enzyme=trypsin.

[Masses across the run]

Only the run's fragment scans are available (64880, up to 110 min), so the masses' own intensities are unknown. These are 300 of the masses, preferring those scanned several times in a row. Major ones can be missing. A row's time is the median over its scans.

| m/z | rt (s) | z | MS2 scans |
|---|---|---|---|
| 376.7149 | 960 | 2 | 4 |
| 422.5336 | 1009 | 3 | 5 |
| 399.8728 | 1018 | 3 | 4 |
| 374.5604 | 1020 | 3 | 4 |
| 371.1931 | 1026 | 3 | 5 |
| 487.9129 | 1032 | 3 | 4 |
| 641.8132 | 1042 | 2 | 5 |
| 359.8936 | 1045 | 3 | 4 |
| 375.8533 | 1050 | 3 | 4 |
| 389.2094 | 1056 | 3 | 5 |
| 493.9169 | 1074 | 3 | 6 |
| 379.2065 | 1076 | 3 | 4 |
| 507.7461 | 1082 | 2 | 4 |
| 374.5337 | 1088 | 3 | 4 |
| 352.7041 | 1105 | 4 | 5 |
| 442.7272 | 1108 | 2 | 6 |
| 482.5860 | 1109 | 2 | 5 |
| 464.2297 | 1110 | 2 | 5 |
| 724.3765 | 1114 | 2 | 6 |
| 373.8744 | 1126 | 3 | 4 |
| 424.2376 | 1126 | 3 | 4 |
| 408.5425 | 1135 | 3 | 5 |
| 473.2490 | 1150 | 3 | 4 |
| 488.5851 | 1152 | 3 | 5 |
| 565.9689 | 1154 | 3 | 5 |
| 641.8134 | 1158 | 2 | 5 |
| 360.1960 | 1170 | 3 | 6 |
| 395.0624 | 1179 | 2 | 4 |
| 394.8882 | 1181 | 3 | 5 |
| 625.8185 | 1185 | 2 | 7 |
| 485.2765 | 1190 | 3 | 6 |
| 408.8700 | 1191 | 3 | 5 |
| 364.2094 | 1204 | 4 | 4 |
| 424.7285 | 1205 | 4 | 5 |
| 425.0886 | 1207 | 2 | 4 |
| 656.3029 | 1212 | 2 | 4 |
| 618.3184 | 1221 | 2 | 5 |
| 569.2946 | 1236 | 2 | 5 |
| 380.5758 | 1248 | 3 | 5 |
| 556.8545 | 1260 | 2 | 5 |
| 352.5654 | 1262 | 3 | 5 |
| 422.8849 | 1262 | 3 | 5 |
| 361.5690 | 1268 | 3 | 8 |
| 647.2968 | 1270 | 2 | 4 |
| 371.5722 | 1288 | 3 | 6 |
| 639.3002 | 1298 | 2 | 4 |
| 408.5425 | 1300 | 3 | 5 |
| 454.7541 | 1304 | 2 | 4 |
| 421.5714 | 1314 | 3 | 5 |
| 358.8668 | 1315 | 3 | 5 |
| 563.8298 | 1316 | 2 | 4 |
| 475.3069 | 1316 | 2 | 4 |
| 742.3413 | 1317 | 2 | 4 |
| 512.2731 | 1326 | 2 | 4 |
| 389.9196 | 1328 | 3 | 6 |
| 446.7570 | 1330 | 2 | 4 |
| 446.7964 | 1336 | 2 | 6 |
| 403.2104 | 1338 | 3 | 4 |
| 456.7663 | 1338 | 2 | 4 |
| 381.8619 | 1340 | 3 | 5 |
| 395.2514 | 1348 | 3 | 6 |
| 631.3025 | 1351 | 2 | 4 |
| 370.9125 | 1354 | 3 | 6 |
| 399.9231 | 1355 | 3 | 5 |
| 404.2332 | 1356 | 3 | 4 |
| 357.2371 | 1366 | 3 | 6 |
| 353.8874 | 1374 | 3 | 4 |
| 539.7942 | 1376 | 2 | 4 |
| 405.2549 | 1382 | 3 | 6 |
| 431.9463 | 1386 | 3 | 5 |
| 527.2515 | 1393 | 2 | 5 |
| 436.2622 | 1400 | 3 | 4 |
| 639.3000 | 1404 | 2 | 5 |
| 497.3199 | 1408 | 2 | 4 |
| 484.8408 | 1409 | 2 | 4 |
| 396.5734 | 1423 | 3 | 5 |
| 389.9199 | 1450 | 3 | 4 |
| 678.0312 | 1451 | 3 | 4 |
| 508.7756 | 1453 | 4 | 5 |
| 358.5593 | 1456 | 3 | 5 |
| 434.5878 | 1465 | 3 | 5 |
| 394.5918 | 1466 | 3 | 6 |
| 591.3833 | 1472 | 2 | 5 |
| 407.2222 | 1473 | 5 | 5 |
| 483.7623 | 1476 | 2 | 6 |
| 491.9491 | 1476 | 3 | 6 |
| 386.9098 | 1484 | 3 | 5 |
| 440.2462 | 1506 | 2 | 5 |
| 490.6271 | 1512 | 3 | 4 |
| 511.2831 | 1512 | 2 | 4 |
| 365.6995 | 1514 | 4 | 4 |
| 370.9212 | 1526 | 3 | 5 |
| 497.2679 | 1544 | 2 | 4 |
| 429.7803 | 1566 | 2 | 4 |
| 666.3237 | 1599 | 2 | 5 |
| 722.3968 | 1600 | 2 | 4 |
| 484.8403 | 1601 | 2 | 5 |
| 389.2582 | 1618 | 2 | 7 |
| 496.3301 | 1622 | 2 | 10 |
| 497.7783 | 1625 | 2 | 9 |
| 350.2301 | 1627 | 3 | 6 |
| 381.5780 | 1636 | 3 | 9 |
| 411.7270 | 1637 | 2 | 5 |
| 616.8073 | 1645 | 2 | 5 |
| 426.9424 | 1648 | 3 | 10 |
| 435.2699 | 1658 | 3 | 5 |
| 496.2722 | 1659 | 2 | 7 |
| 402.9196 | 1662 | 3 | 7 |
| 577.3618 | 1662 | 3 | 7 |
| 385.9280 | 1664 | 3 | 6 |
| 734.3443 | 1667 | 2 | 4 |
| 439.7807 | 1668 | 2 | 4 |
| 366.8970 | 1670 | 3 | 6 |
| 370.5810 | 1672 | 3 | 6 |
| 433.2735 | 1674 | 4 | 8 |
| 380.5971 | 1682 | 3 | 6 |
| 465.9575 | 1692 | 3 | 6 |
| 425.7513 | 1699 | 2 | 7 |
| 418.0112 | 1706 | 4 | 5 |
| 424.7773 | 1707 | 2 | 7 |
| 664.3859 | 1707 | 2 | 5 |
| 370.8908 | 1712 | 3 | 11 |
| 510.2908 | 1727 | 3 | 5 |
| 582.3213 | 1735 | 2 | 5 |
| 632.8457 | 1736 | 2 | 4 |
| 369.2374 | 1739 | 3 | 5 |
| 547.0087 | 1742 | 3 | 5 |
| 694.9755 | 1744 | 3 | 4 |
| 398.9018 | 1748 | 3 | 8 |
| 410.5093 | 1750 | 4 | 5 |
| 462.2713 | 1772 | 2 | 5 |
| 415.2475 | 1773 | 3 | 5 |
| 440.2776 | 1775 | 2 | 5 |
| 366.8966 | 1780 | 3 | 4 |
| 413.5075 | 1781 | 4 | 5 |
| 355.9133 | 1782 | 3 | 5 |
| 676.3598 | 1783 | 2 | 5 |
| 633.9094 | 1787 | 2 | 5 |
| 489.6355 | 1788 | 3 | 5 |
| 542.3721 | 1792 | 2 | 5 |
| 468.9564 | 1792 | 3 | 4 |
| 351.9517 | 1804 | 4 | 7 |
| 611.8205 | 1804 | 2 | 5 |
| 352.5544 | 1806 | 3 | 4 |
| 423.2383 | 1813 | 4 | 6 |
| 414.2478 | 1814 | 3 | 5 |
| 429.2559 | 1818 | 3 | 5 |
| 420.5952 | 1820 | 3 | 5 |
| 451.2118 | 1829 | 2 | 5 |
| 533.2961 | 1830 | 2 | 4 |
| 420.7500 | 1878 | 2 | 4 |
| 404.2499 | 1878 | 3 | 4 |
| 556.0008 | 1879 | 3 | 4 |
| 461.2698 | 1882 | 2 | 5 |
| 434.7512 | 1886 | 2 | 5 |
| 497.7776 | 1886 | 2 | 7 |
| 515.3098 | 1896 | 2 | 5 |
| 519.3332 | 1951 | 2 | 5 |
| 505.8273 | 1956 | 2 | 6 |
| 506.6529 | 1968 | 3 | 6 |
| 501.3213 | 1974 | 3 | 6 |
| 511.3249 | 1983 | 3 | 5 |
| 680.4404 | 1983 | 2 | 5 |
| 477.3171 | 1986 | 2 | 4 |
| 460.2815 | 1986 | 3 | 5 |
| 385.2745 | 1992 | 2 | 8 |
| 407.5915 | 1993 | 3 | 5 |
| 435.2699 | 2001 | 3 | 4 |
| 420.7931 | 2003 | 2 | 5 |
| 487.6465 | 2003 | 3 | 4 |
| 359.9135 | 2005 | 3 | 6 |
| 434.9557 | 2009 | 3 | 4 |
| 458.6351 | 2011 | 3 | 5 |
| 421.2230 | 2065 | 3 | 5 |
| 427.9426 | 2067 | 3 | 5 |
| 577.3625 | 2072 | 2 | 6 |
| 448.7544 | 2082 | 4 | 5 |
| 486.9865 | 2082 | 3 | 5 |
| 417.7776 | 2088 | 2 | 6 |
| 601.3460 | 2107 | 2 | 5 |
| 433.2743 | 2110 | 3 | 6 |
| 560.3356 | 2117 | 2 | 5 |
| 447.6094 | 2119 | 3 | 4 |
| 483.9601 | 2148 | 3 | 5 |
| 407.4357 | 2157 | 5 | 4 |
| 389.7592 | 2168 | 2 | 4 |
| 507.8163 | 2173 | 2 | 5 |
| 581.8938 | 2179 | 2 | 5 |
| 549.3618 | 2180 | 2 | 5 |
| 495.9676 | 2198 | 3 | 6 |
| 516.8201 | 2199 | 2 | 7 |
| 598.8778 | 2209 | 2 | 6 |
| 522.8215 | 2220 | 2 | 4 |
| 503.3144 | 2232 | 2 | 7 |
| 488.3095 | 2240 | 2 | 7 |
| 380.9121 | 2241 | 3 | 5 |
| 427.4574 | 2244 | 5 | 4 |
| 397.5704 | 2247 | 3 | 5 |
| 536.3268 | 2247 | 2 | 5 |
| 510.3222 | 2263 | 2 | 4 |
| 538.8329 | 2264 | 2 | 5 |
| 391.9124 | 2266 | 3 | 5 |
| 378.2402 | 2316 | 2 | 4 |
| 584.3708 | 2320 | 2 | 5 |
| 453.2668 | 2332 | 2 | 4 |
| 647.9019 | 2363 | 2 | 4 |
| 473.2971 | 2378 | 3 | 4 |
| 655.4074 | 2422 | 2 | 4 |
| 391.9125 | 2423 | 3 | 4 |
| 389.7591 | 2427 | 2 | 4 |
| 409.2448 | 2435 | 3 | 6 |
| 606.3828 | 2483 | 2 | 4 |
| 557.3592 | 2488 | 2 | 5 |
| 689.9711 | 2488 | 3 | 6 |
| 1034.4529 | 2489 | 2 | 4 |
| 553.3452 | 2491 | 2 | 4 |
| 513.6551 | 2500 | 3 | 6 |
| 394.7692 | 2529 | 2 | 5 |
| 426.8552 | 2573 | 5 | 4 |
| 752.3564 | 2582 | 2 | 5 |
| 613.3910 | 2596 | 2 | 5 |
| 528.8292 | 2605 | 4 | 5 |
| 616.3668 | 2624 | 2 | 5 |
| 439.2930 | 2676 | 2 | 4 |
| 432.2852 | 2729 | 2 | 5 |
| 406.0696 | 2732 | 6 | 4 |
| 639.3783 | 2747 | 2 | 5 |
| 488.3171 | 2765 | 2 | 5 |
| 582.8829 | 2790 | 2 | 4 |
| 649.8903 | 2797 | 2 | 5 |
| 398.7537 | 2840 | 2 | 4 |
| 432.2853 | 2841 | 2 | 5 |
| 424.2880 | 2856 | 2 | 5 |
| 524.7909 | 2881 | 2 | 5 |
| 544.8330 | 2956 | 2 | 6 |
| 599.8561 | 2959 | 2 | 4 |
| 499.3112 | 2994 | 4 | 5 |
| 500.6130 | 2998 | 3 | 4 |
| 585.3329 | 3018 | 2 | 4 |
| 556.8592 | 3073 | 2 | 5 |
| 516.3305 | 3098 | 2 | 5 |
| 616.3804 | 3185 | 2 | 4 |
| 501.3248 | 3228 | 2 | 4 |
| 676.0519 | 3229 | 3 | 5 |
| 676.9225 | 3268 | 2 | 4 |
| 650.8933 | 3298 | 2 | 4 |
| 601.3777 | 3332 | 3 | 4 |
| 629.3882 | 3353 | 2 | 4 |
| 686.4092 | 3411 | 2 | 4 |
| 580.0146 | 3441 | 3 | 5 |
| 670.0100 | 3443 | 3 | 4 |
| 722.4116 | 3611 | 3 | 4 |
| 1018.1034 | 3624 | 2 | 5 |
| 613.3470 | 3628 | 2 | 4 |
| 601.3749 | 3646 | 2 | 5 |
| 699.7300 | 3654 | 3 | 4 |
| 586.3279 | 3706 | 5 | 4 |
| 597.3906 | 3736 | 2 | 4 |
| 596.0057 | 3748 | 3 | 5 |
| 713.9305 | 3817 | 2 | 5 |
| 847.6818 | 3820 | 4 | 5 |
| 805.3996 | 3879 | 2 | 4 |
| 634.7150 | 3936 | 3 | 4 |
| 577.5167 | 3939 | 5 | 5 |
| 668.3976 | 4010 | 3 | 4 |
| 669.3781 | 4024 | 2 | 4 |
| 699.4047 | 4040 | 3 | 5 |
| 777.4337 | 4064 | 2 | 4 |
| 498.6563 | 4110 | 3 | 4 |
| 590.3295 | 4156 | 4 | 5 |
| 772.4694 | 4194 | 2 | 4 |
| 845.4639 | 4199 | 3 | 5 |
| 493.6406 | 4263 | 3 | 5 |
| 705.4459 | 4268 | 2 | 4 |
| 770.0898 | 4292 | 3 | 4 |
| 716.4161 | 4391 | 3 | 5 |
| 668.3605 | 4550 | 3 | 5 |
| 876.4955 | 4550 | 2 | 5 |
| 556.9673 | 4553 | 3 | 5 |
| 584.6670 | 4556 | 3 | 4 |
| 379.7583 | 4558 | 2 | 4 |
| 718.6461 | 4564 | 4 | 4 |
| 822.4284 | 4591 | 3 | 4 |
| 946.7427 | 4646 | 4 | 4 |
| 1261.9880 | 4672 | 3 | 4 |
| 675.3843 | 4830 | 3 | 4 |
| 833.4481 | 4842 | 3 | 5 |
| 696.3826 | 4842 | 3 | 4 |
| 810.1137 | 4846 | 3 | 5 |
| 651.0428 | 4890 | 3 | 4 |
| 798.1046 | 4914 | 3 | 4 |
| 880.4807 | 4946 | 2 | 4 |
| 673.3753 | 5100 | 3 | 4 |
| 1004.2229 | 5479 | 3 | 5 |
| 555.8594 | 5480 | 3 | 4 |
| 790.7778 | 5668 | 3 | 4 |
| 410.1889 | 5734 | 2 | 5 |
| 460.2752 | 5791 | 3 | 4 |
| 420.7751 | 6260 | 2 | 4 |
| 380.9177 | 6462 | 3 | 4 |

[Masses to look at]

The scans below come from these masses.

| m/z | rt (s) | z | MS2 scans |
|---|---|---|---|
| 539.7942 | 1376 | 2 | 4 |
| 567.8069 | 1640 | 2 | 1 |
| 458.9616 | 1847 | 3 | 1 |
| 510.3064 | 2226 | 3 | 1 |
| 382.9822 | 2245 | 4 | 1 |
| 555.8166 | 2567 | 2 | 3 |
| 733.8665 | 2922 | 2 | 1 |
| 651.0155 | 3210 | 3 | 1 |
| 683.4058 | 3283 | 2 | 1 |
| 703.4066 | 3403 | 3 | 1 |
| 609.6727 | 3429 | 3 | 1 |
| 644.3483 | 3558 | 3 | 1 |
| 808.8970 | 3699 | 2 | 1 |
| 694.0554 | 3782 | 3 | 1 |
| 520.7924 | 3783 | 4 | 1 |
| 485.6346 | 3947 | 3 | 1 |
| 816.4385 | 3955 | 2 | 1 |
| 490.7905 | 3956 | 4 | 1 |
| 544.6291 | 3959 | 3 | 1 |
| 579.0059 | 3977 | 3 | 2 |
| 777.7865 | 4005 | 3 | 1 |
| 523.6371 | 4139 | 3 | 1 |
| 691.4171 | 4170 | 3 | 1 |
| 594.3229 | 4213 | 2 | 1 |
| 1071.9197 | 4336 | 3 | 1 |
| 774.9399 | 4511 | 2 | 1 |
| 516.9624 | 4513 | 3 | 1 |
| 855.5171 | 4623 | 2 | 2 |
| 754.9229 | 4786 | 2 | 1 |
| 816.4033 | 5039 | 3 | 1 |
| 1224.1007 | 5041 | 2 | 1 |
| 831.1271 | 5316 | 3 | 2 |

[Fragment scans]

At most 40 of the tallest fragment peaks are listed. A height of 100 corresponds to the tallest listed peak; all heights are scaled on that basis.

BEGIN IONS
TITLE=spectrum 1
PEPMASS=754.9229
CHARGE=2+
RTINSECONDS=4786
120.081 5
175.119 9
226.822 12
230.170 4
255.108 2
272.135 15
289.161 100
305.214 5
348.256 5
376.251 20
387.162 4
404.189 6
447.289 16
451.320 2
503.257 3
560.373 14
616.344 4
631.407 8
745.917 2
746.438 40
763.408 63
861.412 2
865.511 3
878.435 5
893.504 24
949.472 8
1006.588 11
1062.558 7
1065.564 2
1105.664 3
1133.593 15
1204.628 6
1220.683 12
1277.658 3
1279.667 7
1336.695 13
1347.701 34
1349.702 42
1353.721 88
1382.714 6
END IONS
Peak annotations:
- y1, 175.12
- y2, 289.16
- y3, 404.19
- y4, 503.26
- y5, 616.34
- y6, 763.41
- y7, 878.44
- y8, 949.47
- y9, 1062.56
- y10, 1133.59
- b1, 376.25
- b2, 447.29
- b3, 560.37
- b4, 631.41
- b5, 746.44
- b6, 893.50
- b7, 1006.59
- b8, 1105.66
- b9, 1220.68
- y2-NH3, 272.14
- y3-NH3, 387.16
- y7-NH3, 861.41
- a1, 348.26
- a6, 865.51
- p-H2O 2+, 745.92
- imm(F), 120.08
- whole tag, 305.21
Leading candidate: [+304.2071]-AALADFIVDNR
Match probability: 99%

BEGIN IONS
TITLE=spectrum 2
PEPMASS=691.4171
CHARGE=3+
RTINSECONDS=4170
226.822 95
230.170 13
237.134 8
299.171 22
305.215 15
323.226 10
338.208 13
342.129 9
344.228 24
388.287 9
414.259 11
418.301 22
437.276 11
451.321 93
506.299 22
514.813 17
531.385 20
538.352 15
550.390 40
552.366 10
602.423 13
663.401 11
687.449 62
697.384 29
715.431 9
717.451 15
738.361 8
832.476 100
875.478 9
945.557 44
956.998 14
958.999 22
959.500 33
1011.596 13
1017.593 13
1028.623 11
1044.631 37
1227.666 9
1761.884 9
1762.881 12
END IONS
Peak annotations:
- y1, 451.32
- y2, 550.39
- y3, 687.45
- y3 2+, 344.23
- b1, 418.30
- b2, 531.39
- b3, 602.42
- b4, 717.45
- b5, 832.48
- b6, 945.56
- b7, 1044.63
- internal-HV, 237.13
- whole tag, 305.22
Leading candidate: [+304.2071]-LLADDIVPSRHVK[+304.2071] at M+1
Match probability: 90%

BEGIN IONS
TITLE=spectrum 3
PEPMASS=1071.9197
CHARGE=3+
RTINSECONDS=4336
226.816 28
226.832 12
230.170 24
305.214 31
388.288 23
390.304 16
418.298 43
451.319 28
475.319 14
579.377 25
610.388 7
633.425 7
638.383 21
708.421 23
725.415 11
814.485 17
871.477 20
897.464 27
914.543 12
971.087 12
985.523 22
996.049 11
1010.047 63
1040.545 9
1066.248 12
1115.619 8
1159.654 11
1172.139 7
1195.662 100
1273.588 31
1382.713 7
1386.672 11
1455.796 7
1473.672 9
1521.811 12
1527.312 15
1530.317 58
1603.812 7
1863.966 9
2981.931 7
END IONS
Peak annotations:
- y1, 451.32
- y2, 579.38
- y3, 708.42
- y4, 871.48
- y5, 985.52
- y7, 1195.66
- y8 2+, 814.49
- y10 2+, 914.54
- y11 2+, 971.09
- b1, 418.30
- b2, 475.32
- b3, 638.38
- b4, 725.42
- b6, 897.46
- b10, 1273.59
- b11, 1386.67
- b14 2+, 1010.05
- b17 2+, 1172.14
- a1, 390.30
- a3, 610.39
- p-NH3 3+, 1066.25
- internal-SLK[+304.2071], 633.43
- whole tag, 305.21
Leading candidate: [+304.2071]-IGYSGDSSSDISLK[+304.2071]PLNYEQK[+304.2071]
Match probability: 99%

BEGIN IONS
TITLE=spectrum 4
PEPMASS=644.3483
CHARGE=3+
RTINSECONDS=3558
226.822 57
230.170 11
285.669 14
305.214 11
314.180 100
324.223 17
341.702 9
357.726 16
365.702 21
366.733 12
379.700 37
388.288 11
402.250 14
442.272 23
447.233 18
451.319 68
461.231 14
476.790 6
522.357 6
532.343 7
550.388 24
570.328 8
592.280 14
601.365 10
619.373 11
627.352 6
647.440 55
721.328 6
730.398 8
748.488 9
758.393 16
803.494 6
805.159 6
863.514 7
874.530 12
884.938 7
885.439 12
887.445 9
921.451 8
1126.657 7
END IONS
Peak annotations:
- y1, 451.32
- y2, 550.39
- y3, 647.44
- y3 2+, 324.22
- y4, 748.49
- y5, 863.51
- b1, 442.27
- b2, 570.33
- b2 2+, 285.67
- b3, 627.35
- b3 2+, 314.18
- b4, 758.39
- b4 2+, 379.70
- b5, 921.45
- b5 2+, 461.23
- b7 2+, 592.28
- a4, 730.40
- whole tag, 305.21
Leading candidate: [+304.2071]-HQGMYFDTPVK[+304.2071]
Match probability: 99%

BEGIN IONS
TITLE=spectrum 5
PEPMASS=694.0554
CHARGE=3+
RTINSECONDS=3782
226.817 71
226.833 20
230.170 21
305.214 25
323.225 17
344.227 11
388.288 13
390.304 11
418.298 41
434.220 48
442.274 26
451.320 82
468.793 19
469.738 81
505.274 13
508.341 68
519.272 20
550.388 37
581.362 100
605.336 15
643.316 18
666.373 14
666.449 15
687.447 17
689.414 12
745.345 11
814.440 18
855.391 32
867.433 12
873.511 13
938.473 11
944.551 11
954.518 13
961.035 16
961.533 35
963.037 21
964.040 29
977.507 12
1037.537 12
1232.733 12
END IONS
Peak annotations:
- y1, 451.32
- y2, 550.39
- y3, 687.45
- y3 2+, 344.23
- y5, 873.51
- y6, 944.55
- b1, 442.27
- b2, 605.34
- b4, 867.43
- b4 2+, 434.22
- b5, 938.47
- b5 2+, 469.74
- b6, 1037.54
- b6 2+, 519.27
- whole tag, 305.21
Leading candidate: [+304.2071]-HYFDAVVAADHVK[+304.2071]
Match probability: 99%

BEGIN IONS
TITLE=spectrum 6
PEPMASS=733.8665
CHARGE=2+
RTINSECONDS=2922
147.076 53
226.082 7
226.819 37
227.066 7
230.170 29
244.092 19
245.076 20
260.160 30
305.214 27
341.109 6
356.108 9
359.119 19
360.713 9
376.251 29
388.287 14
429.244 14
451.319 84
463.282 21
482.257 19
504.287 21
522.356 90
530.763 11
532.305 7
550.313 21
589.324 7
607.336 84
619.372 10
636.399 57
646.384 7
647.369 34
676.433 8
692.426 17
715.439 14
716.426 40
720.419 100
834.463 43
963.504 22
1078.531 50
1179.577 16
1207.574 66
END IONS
Peak annotations:
- y1, 147.08
- y2, 260.16
- b1, 376.25
- b2, 463.28
- b3, 550.31
- b4, 607.34
- b5, 720.42
- b6, 834.46
- b7, 963.50
- b8, 1078.53
- b9, 1207.57
- b3-H2O, 532.31
- b4-H2O, 589.32
- a5, 692.43
- a9, 1179.58
- internal-NE-H2O, 226.08
- internal-ED-H2O, 227.07
- internal-NE, 244.09
- internal-ED, 245.08
- internal-NED-H2O, 341.11
- internal-NED, 359.12
- whole tag, 305.21
Leading candidate: [+304.2071]-ASSGLNEDEIQ
Match probability: 99%

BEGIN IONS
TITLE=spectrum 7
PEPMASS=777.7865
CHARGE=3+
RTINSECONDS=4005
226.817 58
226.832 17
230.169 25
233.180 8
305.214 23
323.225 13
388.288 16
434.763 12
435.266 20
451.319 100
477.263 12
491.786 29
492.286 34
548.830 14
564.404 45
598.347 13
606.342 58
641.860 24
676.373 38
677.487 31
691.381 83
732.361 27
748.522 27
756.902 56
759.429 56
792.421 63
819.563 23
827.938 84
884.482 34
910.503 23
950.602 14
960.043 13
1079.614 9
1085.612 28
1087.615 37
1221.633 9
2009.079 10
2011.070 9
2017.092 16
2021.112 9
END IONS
Peak annotations:
- y1, 451.32
- y2, 564.40
- y3, 677.49
- y4, 748.52
- y5, 819.56
- y6, 950.60
- b2, 477.26
- b6 2+, 598.35
- b8 2+, 691.38
- b9 2+, 756.90
- b10 2+, 792.42
- b11 2+, 827.94
- b12 2+, 884.48
- whole tag, 305.21
Leading candidate: [+304.2071]-GDK[+304.2071]ASQADMAALIK[+304.2071]
Match probability: 99%

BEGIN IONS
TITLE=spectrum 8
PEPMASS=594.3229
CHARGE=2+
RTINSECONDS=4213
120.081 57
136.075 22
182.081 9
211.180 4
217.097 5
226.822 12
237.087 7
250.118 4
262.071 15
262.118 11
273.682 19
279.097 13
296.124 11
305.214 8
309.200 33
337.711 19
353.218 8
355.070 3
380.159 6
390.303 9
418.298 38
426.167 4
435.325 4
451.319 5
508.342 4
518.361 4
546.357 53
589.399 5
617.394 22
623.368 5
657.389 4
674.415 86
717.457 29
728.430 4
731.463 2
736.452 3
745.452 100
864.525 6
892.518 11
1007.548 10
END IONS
Peak annotations:
- y1, 182.08
- y2, 296.12
- b1, 418.30
- b2, 546.36
- b3, 617.39
- b4, 674.42
- b5, 745.45
- b6, 892.52
- y2-NH3, 279.10
- y3-NH3, 426.17
- b4-NH3, 657.39
- b5-NH3, 728.43
- a1, 390.30
- a2, 518.36
- a3, 589.40
- a5, 717.46
- a6, 864.53
- internal-FN, 262.12
- imm(F), 120.08
- imm(Y), 136.08
- whole tag, 305.21
Leading candidate: [+304.2071]-LQAGAFNY
Match probability: 99%

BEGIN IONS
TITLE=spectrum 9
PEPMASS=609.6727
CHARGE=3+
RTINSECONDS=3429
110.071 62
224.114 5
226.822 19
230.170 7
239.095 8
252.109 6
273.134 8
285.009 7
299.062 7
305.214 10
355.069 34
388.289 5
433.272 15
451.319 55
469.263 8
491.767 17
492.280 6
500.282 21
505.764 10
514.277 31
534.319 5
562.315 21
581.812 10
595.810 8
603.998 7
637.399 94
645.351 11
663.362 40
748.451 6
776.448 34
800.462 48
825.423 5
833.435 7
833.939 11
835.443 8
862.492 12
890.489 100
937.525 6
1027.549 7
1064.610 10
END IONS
Peak annotations:
- y1, 451.32
- y2, 637.40
- y3, 800.46
- y4, 937.53
- y4 2+, 469.26
- b1, 433.27
- b2, 562.32
- b3, 663.36
- b4, 776.45
- b5, 890.49
- b6, 1027.55
- b6 2+, 514.28
- b7 2+, 595.81
- b3-H2O, 645.35
- b6-NH3 2+, 505.76
- a2, 534.32
- a4, 748.45
- a5, 862.49
- p-NH3 3+, 604.00
- internal-NH-CO, 224.11
- internal-NH, 252.11
- imm(H), 110.07
- whole tag, 305.21
Leading candidate: [+304.2071]-QETLNHYWK[+304.2071]
Match probability: 99%

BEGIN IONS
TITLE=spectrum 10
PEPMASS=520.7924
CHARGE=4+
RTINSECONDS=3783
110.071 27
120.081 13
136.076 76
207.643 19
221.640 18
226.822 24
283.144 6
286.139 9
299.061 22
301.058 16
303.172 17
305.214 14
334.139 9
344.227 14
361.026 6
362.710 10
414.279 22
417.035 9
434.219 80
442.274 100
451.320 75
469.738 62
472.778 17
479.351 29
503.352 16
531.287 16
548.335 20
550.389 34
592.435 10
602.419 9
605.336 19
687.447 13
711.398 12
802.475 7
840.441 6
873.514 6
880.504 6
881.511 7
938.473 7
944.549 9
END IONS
Same neutral mass as scan 5, at another charge and at about the same time. The peaks in common include that scan's b5, b5 2+, y1, y2, y3, y3 2+, y5 and y6.
Peak annotations:
- y1, 451.32
- y2, 550.39
- y3, 687.45
- y3 2+, 344.23
- y4, 802.48
- y5, 873.51
- y6, 944.55
- y6 2+, 472.78
- b1, 442.27
- b1 2+, 221.64
- b2, 605.34
- b2 2+, 303.17
- b4 2+, 434.22
- b5, 938.47
- b5 2+, 469.74
- a1, 414.28
- internal-DAV, 286.14
- internal-FDA, 334.14
- imm(H), 110.07
- imm(F), 120.08
- imm(Y), 136.08
- whole tag, 305.21
Leading candidate: [+304.2071]-HYFDAVVAADHVK[+304.2071]
Match probability: 99%

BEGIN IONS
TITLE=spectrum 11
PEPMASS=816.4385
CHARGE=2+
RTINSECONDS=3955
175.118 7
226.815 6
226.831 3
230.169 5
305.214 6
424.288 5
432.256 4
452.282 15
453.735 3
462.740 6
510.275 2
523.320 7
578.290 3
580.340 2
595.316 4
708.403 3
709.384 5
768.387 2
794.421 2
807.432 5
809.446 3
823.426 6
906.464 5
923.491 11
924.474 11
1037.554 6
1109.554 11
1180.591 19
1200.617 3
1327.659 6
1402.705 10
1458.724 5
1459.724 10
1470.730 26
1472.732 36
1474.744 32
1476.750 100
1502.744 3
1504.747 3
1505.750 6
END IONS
Peak annotations:
- y1, 175.12
- y4, 432.26
- y5, 595.32
- y6, 708.40
- y7, 809.45
- y8, 923.49
- y10, 1109.55
- y11, 1180.59
- b1, 452.28
- b2, 523.32
- b3, 580.34
- b4, 709.38
- b5, 823.43
- b6, 924.47
- b7, 1037.55
- b8, 1200.62
- y5-NH3, 578.29
- y8-NH3 2+, 453.74
- b6-H2O, 906.46
- b10-NH3, 1327.66
- a1, 424.29
- p-H2O 2+, 807.43
- whole tag, 305.21
Leading candidate: [+304.2071]-FAGENTIYGSIR
Match probability: 99%

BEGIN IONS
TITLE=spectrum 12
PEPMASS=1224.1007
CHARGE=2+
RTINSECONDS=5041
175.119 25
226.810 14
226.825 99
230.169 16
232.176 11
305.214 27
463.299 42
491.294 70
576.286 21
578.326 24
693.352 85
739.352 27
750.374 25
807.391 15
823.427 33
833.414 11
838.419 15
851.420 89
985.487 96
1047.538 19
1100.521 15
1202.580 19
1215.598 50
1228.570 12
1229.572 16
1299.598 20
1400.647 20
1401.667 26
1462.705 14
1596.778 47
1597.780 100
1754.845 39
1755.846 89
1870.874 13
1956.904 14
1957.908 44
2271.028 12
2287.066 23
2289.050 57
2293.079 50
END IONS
Peak annotations:
- y1, 175.12
- y4, 576.29
- y5, 739.35
- y6, 838.42
- y7, 985.49
- y8, 1100.52
- y9, 1228.57
- y10, 1299.60
- y11, 1400.65
- y13, 1596.78
- y15, 1754.85
- y17, 1956.90
- b1, 491.29
- b2, 578.33
- b3, 693.35
- b4, 750.37
- b5, 851.42
- b7, 1047.54
- b11, 1462.71
- b5-H2O, 833.41
- a1, 463.30
- a5, 823.43
- p-NH3 2+, 1215.60
- whole tag, 305.21
- y9 iso1, 1229.57
Leading candidate: [+304.2071]-WSDGTPVTAQDFVYSWQR
Match probability: 99%

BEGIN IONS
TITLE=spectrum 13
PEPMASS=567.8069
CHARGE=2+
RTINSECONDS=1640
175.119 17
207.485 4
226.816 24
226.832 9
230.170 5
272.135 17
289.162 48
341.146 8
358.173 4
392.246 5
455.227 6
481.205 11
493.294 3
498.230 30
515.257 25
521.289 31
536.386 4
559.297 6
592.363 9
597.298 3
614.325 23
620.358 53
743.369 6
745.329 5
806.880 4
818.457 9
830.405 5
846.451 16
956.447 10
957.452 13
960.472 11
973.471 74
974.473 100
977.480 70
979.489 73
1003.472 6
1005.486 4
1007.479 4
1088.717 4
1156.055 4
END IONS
Peak annotations:
- y1, 175.12
- y2, 289.16
- y4, 515.26
- y5, 614.33
- y6, 743.37
- b1, 392.25
- b2, 521.29
- b3, 620.36
- b5, 846.45
- y2-NH3, 272.14
- y4-NH3, 498.23
- y5-NH3, 597.30
- a2, 493.29
- a3, 592.36
- a5, 818.46
- p-NH3 2+, 559.30
- internal-PEN, 341.15
Leading candidate: [+304.2071]-SEVPENR
Match probability: 99%

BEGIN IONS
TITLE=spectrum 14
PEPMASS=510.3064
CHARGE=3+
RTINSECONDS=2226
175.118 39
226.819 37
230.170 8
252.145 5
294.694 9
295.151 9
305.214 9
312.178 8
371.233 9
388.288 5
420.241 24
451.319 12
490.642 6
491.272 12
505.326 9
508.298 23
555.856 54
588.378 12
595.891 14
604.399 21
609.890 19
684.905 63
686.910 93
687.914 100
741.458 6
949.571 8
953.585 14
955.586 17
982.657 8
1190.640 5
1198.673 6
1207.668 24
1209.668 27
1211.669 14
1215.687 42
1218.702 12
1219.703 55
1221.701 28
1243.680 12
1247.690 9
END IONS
Peak annotations:
- y1, 451.32
- y2, 588.38
- y2 2+, 294.69
- b2, 505.33
- b3, 604.40
- b4, 741.46
- b4 2+, 371.23
- whole tag, 305.21
Leading candidate: [+304.2071]-SLVHEAHK[+304.2071]
Match probability: 90%

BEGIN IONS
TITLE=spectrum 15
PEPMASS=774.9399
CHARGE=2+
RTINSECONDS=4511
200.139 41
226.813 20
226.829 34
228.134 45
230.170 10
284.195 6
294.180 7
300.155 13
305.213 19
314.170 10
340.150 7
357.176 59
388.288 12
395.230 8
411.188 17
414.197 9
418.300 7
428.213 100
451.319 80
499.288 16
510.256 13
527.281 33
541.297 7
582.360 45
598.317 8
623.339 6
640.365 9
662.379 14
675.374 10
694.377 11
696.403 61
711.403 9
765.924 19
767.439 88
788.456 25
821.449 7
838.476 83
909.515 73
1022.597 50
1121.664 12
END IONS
Peak annotations:
- y1, 451.32
- y2, 582.36
- y3, 696.40
- y4, 767.44
- y5, 838.48
- y6, 909.52
- y7, 1022.60
- y8, 1121.66
- b2, 228.13
- b3, 357.18
- b4, 428.21
- b5, 527.28
- b6, 640.37
- b7, 711.40
- y5-NH3, 821.45
- b3-NH3, 340.15
- b4-NH3, 411.19
- b5-NH3, 510.26
- b6-NH3, 623.34
- b7-NH3, 694.38
- a2, 200.14
- a5, 499.29
- internal-AVL, 284.20
- internal-EAV, 300.16
- internal-IEA, 314.17
- whole tag, 305.21
Leading candidate: NIEAVLAAANMK[+304.2071]
Match probability: 99%

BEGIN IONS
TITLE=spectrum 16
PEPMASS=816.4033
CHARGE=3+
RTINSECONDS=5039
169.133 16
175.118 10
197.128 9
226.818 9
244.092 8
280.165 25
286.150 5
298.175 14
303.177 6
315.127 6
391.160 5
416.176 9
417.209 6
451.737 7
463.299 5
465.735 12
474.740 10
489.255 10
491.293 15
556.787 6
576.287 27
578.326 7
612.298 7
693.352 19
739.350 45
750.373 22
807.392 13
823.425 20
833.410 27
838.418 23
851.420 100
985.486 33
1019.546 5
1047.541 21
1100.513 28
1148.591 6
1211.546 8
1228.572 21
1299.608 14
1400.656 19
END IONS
The same neutral mass as scan 12, in a different charge state and at about the same time. The peaks in common include that scan's y4, y5, y6, y7, y8, y9, y10 and y11.
Peak annotations:
- y1, 175.12
- y2, 303.18
- y3, 489.26
- y4, 576.29
- y5, 739.35
- y6, 838.42
- y7, 985.49
- y8, 1100.51
- y9, 1228.57
- y10, 1299.61
- y11, 1400.66
- b1, 491.29
- b2, 578.33
- b3, 693.35
- b4, 750.37
- b5, 851.42
- b7, 1047.54
- b8, 1148.59
- y2-NH3, 286.15
- y9-NH3, 1211.55
- b5-H2O, 833.41
- a1, 463.30
- a5, 823.43
- a7, 1019.55
- internal-PV-CO, 169.13
- internal-PV, 197.13
- internal-QD, 244.09
- internal-TPV-H2O, 280.17
- internal-TPV, 298.18
- internal-AQD, 315.13
- internal-QDF, 391.16
- internal-TAQD, 416.18
- internal-PVTAQD, 612.30
Leading candidate: [+304.2071]-WSDGTPVTAQDFVYSWQR
Match probability: 99%

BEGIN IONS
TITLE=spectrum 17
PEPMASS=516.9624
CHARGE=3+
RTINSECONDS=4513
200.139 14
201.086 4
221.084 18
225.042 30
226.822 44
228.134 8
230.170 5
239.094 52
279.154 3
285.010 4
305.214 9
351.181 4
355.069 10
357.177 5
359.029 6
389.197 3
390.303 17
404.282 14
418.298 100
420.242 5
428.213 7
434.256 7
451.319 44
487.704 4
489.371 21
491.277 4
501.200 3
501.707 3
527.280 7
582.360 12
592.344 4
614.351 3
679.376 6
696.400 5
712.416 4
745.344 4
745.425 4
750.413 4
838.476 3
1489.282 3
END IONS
Same neutral mass as scan 15, in a different charge state and at about the same time. Shared peaks include scan 15's b2, b3, b4, b5, y1, y2, y3 and y5.
Peak annotations:
- y1, 451.32
- y2, 582.36
- y3, 696.40
- y5, 838.48
- b2, 228.13
- b3, 357.18
- b4, 428.21
- b5, 527.28
- y3-NH3, 679.38
- y4-NH3, 750.41
- a2, 200.14
- whole tag, 305.21
Leading candidate: NIEAVLAAANMK[+304.2071]
Match probability: 99%

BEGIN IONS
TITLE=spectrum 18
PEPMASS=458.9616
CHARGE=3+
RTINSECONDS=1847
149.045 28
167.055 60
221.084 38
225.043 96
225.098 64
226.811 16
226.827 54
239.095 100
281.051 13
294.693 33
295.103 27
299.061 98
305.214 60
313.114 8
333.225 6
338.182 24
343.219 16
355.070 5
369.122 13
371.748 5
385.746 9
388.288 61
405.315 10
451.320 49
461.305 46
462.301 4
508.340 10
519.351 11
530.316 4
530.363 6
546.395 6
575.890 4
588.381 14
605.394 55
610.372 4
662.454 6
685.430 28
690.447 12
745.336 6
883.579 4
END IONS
Peak annotations:
- y1, 451.32
- y2, 508.34
- y3, 605.39
- y4 2+, 519.35
- y5 2+, 575.89
- b2, 225.10
- b3, 338.18
- b4 2+, 385.75
- whole tag, 305.21
Leading candidate: SHLK[+304.2071]PGK[+304.2071]
Match probability: 99%

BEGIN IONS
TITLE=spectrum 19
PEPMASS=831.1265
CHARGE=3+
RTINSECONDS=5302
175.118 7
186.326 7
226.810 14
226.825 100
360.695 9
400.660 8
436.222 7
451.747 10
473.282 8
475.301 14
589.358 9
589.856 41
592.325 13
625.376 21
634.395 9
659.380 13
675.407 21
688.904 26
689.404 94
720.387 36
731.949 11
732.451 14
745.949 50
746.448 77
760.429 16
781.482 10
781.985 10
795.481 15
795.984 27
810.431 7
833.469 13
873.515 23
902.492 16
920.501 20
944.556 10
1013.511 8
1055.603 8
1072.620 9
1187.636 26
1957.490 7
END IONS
Peak annotations:
- y1, 175.12
- y4, 473.28
- y6, 659.38
- y7, 760.43
- y8, 873.52
- y9, 944.56
- y10, 1072.62
- y11, 1187.64
- b3, 592.33
- b4, 720.39
- b5, 833.47
- b6, 920.50
- b6-H2O, 902.49
Leading candidate: [+304.2071]-ESAQLSLGTIDQALTSVNAIR
Match probability: 99%

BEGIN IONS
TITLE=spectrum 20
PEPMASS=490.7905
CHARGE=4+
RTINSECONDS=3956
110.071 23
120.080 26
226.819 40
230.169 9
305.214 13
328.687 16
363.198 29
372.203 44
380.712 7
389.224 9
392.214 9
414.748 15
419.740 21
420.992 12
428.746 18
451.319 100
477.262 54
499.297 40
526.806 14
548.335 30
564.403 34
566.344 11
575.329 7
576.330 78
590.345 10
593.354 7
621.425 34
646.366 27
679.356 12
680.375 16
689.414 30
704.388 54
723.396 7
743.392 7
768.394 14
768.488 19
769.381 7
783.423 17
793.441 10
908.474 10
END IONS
Peak annotations:
- y1, 451.32
- y2, 566.34
- y4 2+, 389.22
- b3 2+, 328.69
- b4, 743.39
- b4 2+, 372.20
- b5 2+, 428.75
- y2-H2O, 548.34
- y4-NH3 2+, 380.71
- b4-H2O 2+, 363.20
- b5-H2O 2+, 419.74
- b7-H2O 2+, 526.81
- imm(H), 110.07
- whole tag, 305.21
Leading candidate: [+304.2071]-HVDSLITIPNDK[+304.2071]
Match probability: 99%
Probable second peptide in the scan: [+304.2071]-DGVIHFPNIR (3+), giving b2 477.26, y4 499.30, b3 576.33, y5 646.37, b4 689.41, y6 783.42

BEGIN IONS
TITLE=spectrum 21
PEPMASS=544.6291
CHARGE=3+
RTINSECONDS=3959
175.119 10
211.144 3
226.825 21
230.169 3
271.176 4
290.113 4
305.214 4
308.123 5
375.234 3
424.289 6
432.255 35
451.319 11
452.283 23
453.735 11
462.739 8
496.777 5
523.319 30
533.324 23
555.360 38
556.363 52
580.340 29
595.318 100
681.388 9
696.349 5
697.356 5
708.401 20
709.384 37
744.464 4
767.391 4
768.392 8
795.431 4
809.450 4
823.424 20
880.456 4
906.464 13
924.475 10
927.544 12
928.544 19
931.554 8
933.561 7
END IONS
The same neutral mass as scan 11, at another charge and at about the same time. Recurring here: scan 11's b4, b5, b6, y1, y4, y5, y6 and y7.
Peak annotations:
- y1, 175.12
- y3, 375.23
- y4, 432.26
- y5, 595.32
- y6, 708.40
- y7, 809.45
- b1, 452.28
- b2, 523.32
- b3, 580.34
- b4, 709.38
- b5, 823.42
- b6, 924.48
- y2-NH3, 271.18
- y8-NH3 2+, 453.74
- b6-H2O, 906.46
- a1, 424.29
- a4, 681.39
- a5, 795.43
- internal-YGS-H2O, 290.11
- internal-YGS, 308.12
- whole tag, 305.21
Leading candidate: [+304.2071]-FAGENTIYGSIR
Match probability: 99%

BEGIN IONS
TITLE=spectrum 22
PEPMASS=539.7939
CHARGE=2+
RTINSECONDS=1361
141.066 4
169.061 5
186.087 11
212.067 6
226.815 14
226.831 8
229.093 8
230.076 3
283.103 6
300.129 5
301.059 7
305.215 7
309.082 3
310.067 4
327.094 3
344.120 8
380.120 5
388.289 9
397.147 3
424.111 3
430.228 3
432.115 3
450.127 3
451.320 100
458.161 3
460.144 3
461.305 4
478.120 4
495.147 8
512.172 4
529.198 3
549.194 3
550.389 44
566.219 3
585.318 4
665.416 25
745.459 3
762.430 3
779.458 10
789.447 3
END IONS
Peak annotations:
- y1, 451.32
- y2, 550.39
- y3, 665.42
- y4, 779.46
- b2, 186.09
- b3, 300.13
- b5, 529.20
- y4-NH3, 762.43
- b2-NH3, 169.06
- b3-NH3, 283.10
- b4-NH3, 397.15
- b5-NH3, 512.17
- internal-NN, 229.09
- internal-ND, 230.08
- internal-NND, 344.12
- internal-NNND, 458.16
- whole tag, 305.22
Leading candidate: ANNNDVK[+304.2071]
Match probability: 98%

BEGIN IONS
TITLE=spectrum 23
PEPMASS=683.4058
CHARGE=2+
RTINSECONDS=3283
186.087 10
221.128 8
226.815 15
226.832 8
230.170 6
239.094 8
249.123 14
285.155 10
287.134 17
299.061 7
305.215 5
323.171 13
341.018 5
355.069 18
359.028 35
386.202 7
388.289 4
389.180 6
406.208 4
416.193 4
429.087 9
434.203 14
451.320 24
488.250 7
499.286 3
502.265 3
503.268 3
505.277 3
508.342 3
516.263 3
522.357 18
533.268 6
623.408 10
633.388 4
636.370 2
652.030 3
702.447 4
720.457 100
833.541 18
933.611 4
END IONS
Peak annotations:
- y1, 451.32
- y2, 522.36
- y3, 623.41
- y4, 720.46
- y5, 833.54
- b2, 249.12
- b4, 434.20
- b5, 533.27
- y4-H2O, 702.45
- b4-H2O, 416.19
- a2, 221.13
- a4, 406.21
- a5, 505.28
- internal-GQ, 186.09
- internal-GQV, 285.16
- internal-TGQ, 287.13
- internal-TGQV, 386.20
- whole tag, 305.22
Leading candidate: FTGQVLPTAK[+304.2071]
Match probability: 99%

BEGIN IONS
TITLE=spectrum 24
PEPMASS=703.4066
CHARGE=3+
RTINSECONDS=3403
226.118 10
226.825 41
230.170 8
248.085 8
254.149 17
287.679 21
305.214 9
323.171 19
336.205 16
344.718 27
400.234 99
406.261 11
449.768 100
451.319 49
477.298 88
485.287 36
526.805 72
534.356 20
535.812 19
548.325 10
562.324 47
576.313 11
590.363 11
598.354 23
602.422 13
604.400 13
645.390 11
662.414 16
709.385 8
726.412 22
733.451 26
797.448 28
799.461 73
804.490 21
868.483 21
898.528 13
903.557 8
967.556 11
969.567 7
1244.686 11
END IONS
Peak annotations:
- y1, 451.32
- y2, 598.35
- y3, 726.41
- y4, 797.45
- y5, 868.48
- y6, 967.56
- b1, 406.26
- b2, 477.30
- b5, 799.46
- b6, 898.53
- b7, 969.57
- y2-CH4SO, 534.36
- y3-CH4SO, 662.41
- y3-NH3, 709.39
- y4-CH4SO, 733.45
- y5-CH4SO, 804.49
- y6-CH4SO, 903.56
- internal-PPQ, 323.17
- whole tag, 305.21
Leading candidate: [+304.2071]-TAPPQVATAVAAQM[+15.9949]K[+304.2071]
Match probability: 99%

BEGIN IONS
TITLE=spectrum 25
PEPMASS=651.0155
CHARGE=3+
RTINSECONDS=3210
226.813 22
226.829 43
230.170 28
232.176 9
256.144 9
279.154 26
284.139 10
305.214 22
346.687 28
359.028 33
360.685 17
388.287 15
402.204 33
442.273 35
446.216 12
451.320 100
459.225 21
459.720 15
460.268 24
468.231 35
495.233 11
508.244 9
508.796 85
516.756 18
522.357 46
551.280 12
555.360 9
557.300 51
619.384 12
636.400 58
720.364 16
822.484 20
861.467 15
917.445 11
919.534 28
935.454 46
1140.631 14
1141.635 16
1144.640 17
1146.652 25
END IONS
Peak annotations:
- y1, 451.32
- y2, 522.36
- y3, 636.40
- y4, 822.48
- y5, 919.53
- y5 2+, 460.27
- y6 2+, 508.80
- b1, 442.27
- b2, 557.30
- b2 2+, 279.15
- b3, 720.36
- b3 2+, 360.69
- b5, 935.45
- b5 2+, 468.23
- b6 2+, 516.76
- b4-H2O 2+, 402.20
- b5-H2O, 917.45
- b5-H2O 2+, 459.23
- b5-NH3 2+, 459.72
- b6-NH3 2+, 508.24
- internal-PW-CO, 256.14
- internal-PW, 284.14
- internal-NPPW, 495.23
- whole tag, 305.21
Leading candidate: [+304.2071]-HDYTNPPWNAK[+304.2071]
Match probability: 99%

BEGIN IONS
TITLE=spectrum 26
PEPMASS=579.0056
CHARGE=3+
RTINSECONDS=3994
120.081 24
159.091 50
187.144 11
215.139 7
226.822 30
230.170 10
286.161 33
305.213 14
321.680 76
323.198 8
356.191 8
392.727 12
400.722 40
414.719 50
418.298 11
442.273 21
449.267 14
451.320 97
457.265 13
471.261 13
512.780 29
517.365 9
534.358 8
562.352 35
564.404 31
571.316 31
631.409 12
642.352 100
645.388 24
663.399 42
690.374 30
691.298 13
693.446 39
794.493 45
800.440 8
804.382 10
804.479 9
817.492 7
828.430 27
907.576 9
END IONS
Peak annotations:
- y1, 451.32
- y3, 693.45
- y4, 794.49
- y5, 907.58
- b1, 442.27
- b2, 571.32
- b2 2+, 286.16
- b3, 642.35
- b3 2+, 321.68
- b4, 828.43
- b4 2+, 414.72
- b5 2+, 471.26
- y2-H2O, 562.35
- b6-H2O 2+, 512.78
- a4, 800.44
- internal-IT-CO, 187.14
- internal-IT, 215.14
- internal-ITLE, 457.27
- imm(W), 159.09
- whole tag, 305.21
Leading candidate: [+304.2071]-HEAWITLEK[+304.2071]
Match probability: 99%

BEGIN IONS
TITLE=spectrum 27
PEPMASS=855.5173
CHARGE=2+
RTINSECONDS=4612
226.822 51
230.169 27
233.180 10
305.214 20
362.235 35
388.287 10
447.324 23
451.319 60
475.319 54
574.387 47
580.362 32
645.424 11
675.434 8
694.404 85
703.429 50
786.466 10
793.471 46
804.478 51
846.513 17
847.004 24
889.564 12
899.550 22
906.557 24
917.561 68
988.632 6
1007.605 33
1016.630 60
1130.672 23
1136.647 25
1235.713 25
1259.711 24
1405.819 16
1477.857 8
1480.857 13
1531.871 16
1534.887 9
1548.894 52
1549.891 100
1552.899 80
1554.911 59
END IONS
Peak annotations:
- y1, 451.32
- y2, 580.36
- y3, 694.40
- y4, 793.47
- y5, 906.56
- y6, 1007.61
- y7, 1136.65
- y8, 1235.71
- b1, 362.24
- b2, 475.32
- b3, 574.39
- b4, 703.43
- b5, 804.48
- b6, 917.56
- b7, 1016.63
- b8, 1130.67
- b9, 1259.71
- b5-H2O, 786.47
- b6-H2O, 899.55
- a2, 447.32
- a4, 675.43
- a6, 889.56
- a7, 988.63
- p-H2O 2+, 846.51
- p-NH3 2+, 847.00
- whole tag, 305.21
Leading candidate: [+304.2071]-GIVETLVNEK[+304.2071]
Match probability: 99%

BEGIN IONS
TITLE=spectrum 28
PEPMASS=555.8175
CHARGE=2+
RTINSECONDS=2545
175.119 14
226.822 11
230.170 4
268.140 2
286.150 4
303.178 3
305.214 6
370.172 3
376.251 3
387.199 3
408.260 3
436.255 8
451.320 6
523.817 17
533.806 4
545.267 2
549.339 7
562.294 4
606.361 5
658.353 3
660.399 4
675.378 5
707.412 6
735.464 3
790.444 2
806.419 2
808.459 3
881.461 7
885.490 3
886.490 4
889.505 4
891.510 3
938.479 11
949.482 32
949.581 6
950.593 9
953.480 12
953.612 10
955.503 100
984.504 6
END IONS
Peak annotations:
- y1, 175.12
- y2, 303.18
- y5, 562.29
- y6, 675.38
- b1, 436.26
- b2, 549.34
- b3, 606.36
- b4, 707.41
- b5, 808.46
- y2-NH3, 286.15
- y3-NH3, 387.20
- y5-NH3, 545.27
- y6-NH3, 658.35
- b5-H2O, 790.44
- a1, 408.26
- whole tag, 305.21
Leading candidate: [+304.2071]-MLGTTQR
Match probability: 99%

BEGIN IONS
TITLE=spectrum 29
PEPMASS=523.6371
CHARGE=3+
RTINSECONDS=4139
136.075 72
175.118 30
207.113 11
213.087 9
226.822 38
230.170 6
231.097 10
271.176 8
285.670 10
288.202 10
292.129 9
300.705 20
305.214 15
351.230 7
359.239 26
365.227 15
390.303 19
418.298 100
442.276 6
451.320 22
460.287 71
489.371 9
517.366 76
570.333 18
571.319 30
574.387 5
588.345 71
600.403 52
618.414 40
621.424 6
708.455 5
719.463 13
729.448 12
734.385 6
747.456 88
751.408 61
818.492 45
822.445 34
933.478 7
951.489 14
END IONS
Peak annotations:
- y1, 175.12
- y2, 288.20
- y3, 359.24
- y4, 460.29
- y5, 588.35
- y6, 751.41
- y7, 822.45
- y8, 951.49
- b1, 418.30
- b2, 517.37
- b3, 618.41
- b4, 747.46
- b5, 818.49
- y2-NH3, 271.18
- y4-H2O, 442.28
- y5-H2O, 570.33
- y5-NH3, 571.32
- y5-H2O 2+, 285.67
- y6-NH3, 734.39
- y8-H2O, 933.48
- b3-H2O, 600.40
- b4-H2O, 729.45
- a1, 390.30
- a2, 489.37
- a4, 719.46
- internal-TE-H2O, 213.09
- internal-TE, 231.10
- internal-YQ, 292.13
- imm(Y), 136.08
- whole tag, 305.21
Leading candidate: [+304.2071]-LVTEAYQTAIR
Match probability: 95%

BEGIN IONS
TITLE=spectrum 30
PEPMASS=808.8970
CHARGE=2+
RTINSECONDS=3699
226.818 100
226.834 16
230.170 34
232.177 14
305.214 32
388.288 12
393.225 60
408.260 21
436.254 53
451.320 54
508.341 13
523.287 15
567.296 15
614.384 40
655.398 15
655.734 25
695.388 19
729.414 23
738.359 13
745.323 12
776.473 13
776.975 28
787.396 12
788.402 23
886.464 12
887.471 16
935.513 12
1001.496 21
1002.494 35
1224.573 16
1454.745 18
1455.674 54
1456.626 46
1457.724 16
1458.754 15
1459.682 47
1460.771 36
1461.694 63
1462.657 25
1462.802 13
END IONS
Peak annotations:
- y3, 393.23
- b1, 436.25
- b2, 567.30
- b4, 738.36
- b10, 1224.57
- a1, 408.26
- whole tag, 305.21
Leading candidate: [+304.2071]-MMNGIGGSGDFAR
Match probability: 90%

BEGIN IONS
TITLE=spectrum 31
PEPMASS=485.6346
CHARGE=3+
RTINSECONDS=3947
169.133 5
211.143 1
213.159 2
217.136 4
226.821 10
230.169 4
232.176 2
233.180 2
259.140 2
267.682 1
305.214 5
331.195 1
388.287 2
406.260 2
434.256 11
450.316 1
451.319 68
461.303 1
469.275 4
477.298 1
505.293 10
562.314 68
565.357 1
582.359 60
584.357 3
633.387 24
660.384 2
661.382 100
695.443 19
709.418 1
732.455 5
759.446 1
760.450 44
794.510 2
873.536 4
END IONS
Peak annotations:
- y1, 451.32
- y2, 582.36
- y3, 695.44
- y4, 794.51
- b1, 434.26
- b2, 505.29
- b3, 562.31
- b4, 661.38
- b5, 760.45
- b6, 873.54
- a1, 406.26
- a2, 477.30
- a4, 633.39
- a5, 732.46
- internal-VL, 213.16
- whole tag, 305.21
Leading candidate: [+304.2071]-EAGVVLMK[+304.2071]
Match probability: 99%

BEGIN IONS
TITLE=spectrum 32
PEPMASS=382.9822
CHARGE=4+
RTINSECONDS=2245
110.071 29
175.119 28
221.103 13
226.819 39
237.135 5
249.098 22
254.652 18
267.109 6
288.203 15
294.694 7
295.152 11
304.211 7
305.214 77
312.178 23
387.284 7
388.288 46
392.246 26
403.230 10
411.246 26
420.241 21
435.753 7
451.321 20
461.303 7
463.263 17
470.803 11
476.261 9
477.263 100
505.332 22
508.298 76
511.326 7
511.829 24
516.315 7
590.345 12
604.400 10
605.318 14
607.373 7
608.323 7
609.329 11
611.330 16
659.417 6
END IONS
The same neutral mass as scan 14, in a different charge state and at about the same time. Recurring here: scan 14's b2, b3, y1 and y2 2+.
Peak annotations:
- y1, 451.32
- y2 2+, 294.69
- y3, 659.42
- y5 2+, 463.26
- b1, 392.25
- b2, 505.33
- b3, 604.40
- b5 2+, 435.75
- imm(H), 110.07
- whole tag, 305.21
Leading candidate: [+304.2071]-SLVHEAHK[+304.2071]
Match probability: 99%

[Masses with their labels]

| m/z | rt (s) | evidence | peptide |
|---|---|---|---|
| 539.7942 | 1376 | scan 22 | ANNNDVK[+304.2071] |
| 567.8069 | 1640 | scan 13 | [+304.2071]-SEVPENR |
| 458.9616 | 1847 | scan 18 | SHLK[+304.2071]PGK[+304.2071] |
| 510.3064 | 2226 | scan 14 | [+304.2071]-SLVHEAHK[+304.2071] |
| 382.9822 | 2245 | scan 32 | [+304.2071]-SLVHEAHK[+304.2071] |
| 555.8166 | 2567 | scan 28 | [+304.2071]-MLGTTQR |
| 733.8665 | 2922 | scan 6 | [+304.2071]-ASSGLNEDEIQ |
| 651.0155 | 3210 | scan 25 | [+304.2071]-HDYTNPPWNAK[+304.2071] |
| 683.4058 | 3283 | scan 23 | FTGQVLPTAK[+304.2071] |
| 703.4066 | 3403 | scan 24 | [+304.2071]-TAPPQVATAVAAQM[+15.9949]K[+304.2071] |
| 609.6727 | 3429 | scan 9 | [+304.2071]-QETLNHYWK[+304.2071] |
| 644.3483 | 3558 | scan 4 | [+304.2071]-HQGMYFDTPVK[+304.2071] |
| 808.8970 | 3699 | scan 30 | [+304.2071]-MMNGIGGSGDFAR |
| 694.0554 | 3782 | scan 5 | [+304.2071]-HYFDAVVAADHVK[+304.2071] |
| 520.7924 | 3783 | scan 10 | [+304.2071]-HYFDAVVAADHVK[+304.2071] |
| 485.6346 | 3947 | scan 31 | [+304.2071]-EAGVVLMK[+304.2071] |
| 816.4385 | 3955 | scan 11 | [+304.2071]-FAGENTIYGSIR |
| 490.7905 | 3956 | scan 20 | [+304.2071]-HVDSLITIPNDK[+304.2071] |
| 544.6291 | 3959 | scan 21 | [+304.2071]-FAGENTIYGSIR |
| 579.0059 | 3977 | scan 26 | [+304.2071]-HEAWITLEK[+304.2071] |
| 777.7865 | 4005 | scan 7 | [+304.2071]-GDK[+304.2071]ASQADMAALIK[+304.2071] |
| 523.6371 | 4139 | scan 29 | [+304.2071]-LVTEAYQTAIR |
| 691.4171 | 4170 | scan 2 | [+304.2071]-LLADDIVPSRHVK[+304.2071] at M+1 |
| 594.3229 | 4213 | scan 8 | [+304.2071]-LQAGAFNY |
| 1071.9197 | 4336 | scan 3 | [+304.2071]-IGYSGDSSSDISLK[+304.2071]PLNYEQK[+304.2071] |
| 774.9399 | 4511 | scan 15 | NIEAVLAAANMK[+304.2071] |
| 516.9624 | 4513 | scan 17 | NIEAVLAAANMK[+304.2071] |
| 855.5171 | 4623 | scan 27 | [+304.2071]-GIVETLVNEK[+304.2071] |
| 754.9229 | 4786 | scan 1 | [+304.2071]-AALADFIVDNR |
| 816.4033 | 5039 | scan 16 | [+304.2071]-WSDGTPVTAQDFVYSWQR |
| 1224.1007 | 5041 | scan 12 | [+304.2071]-WSDGTPVTAQDFVYSWQR |
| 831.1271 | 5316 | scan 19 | [+304.2071]-ESAQLSLGTIDQALTSVNAIR |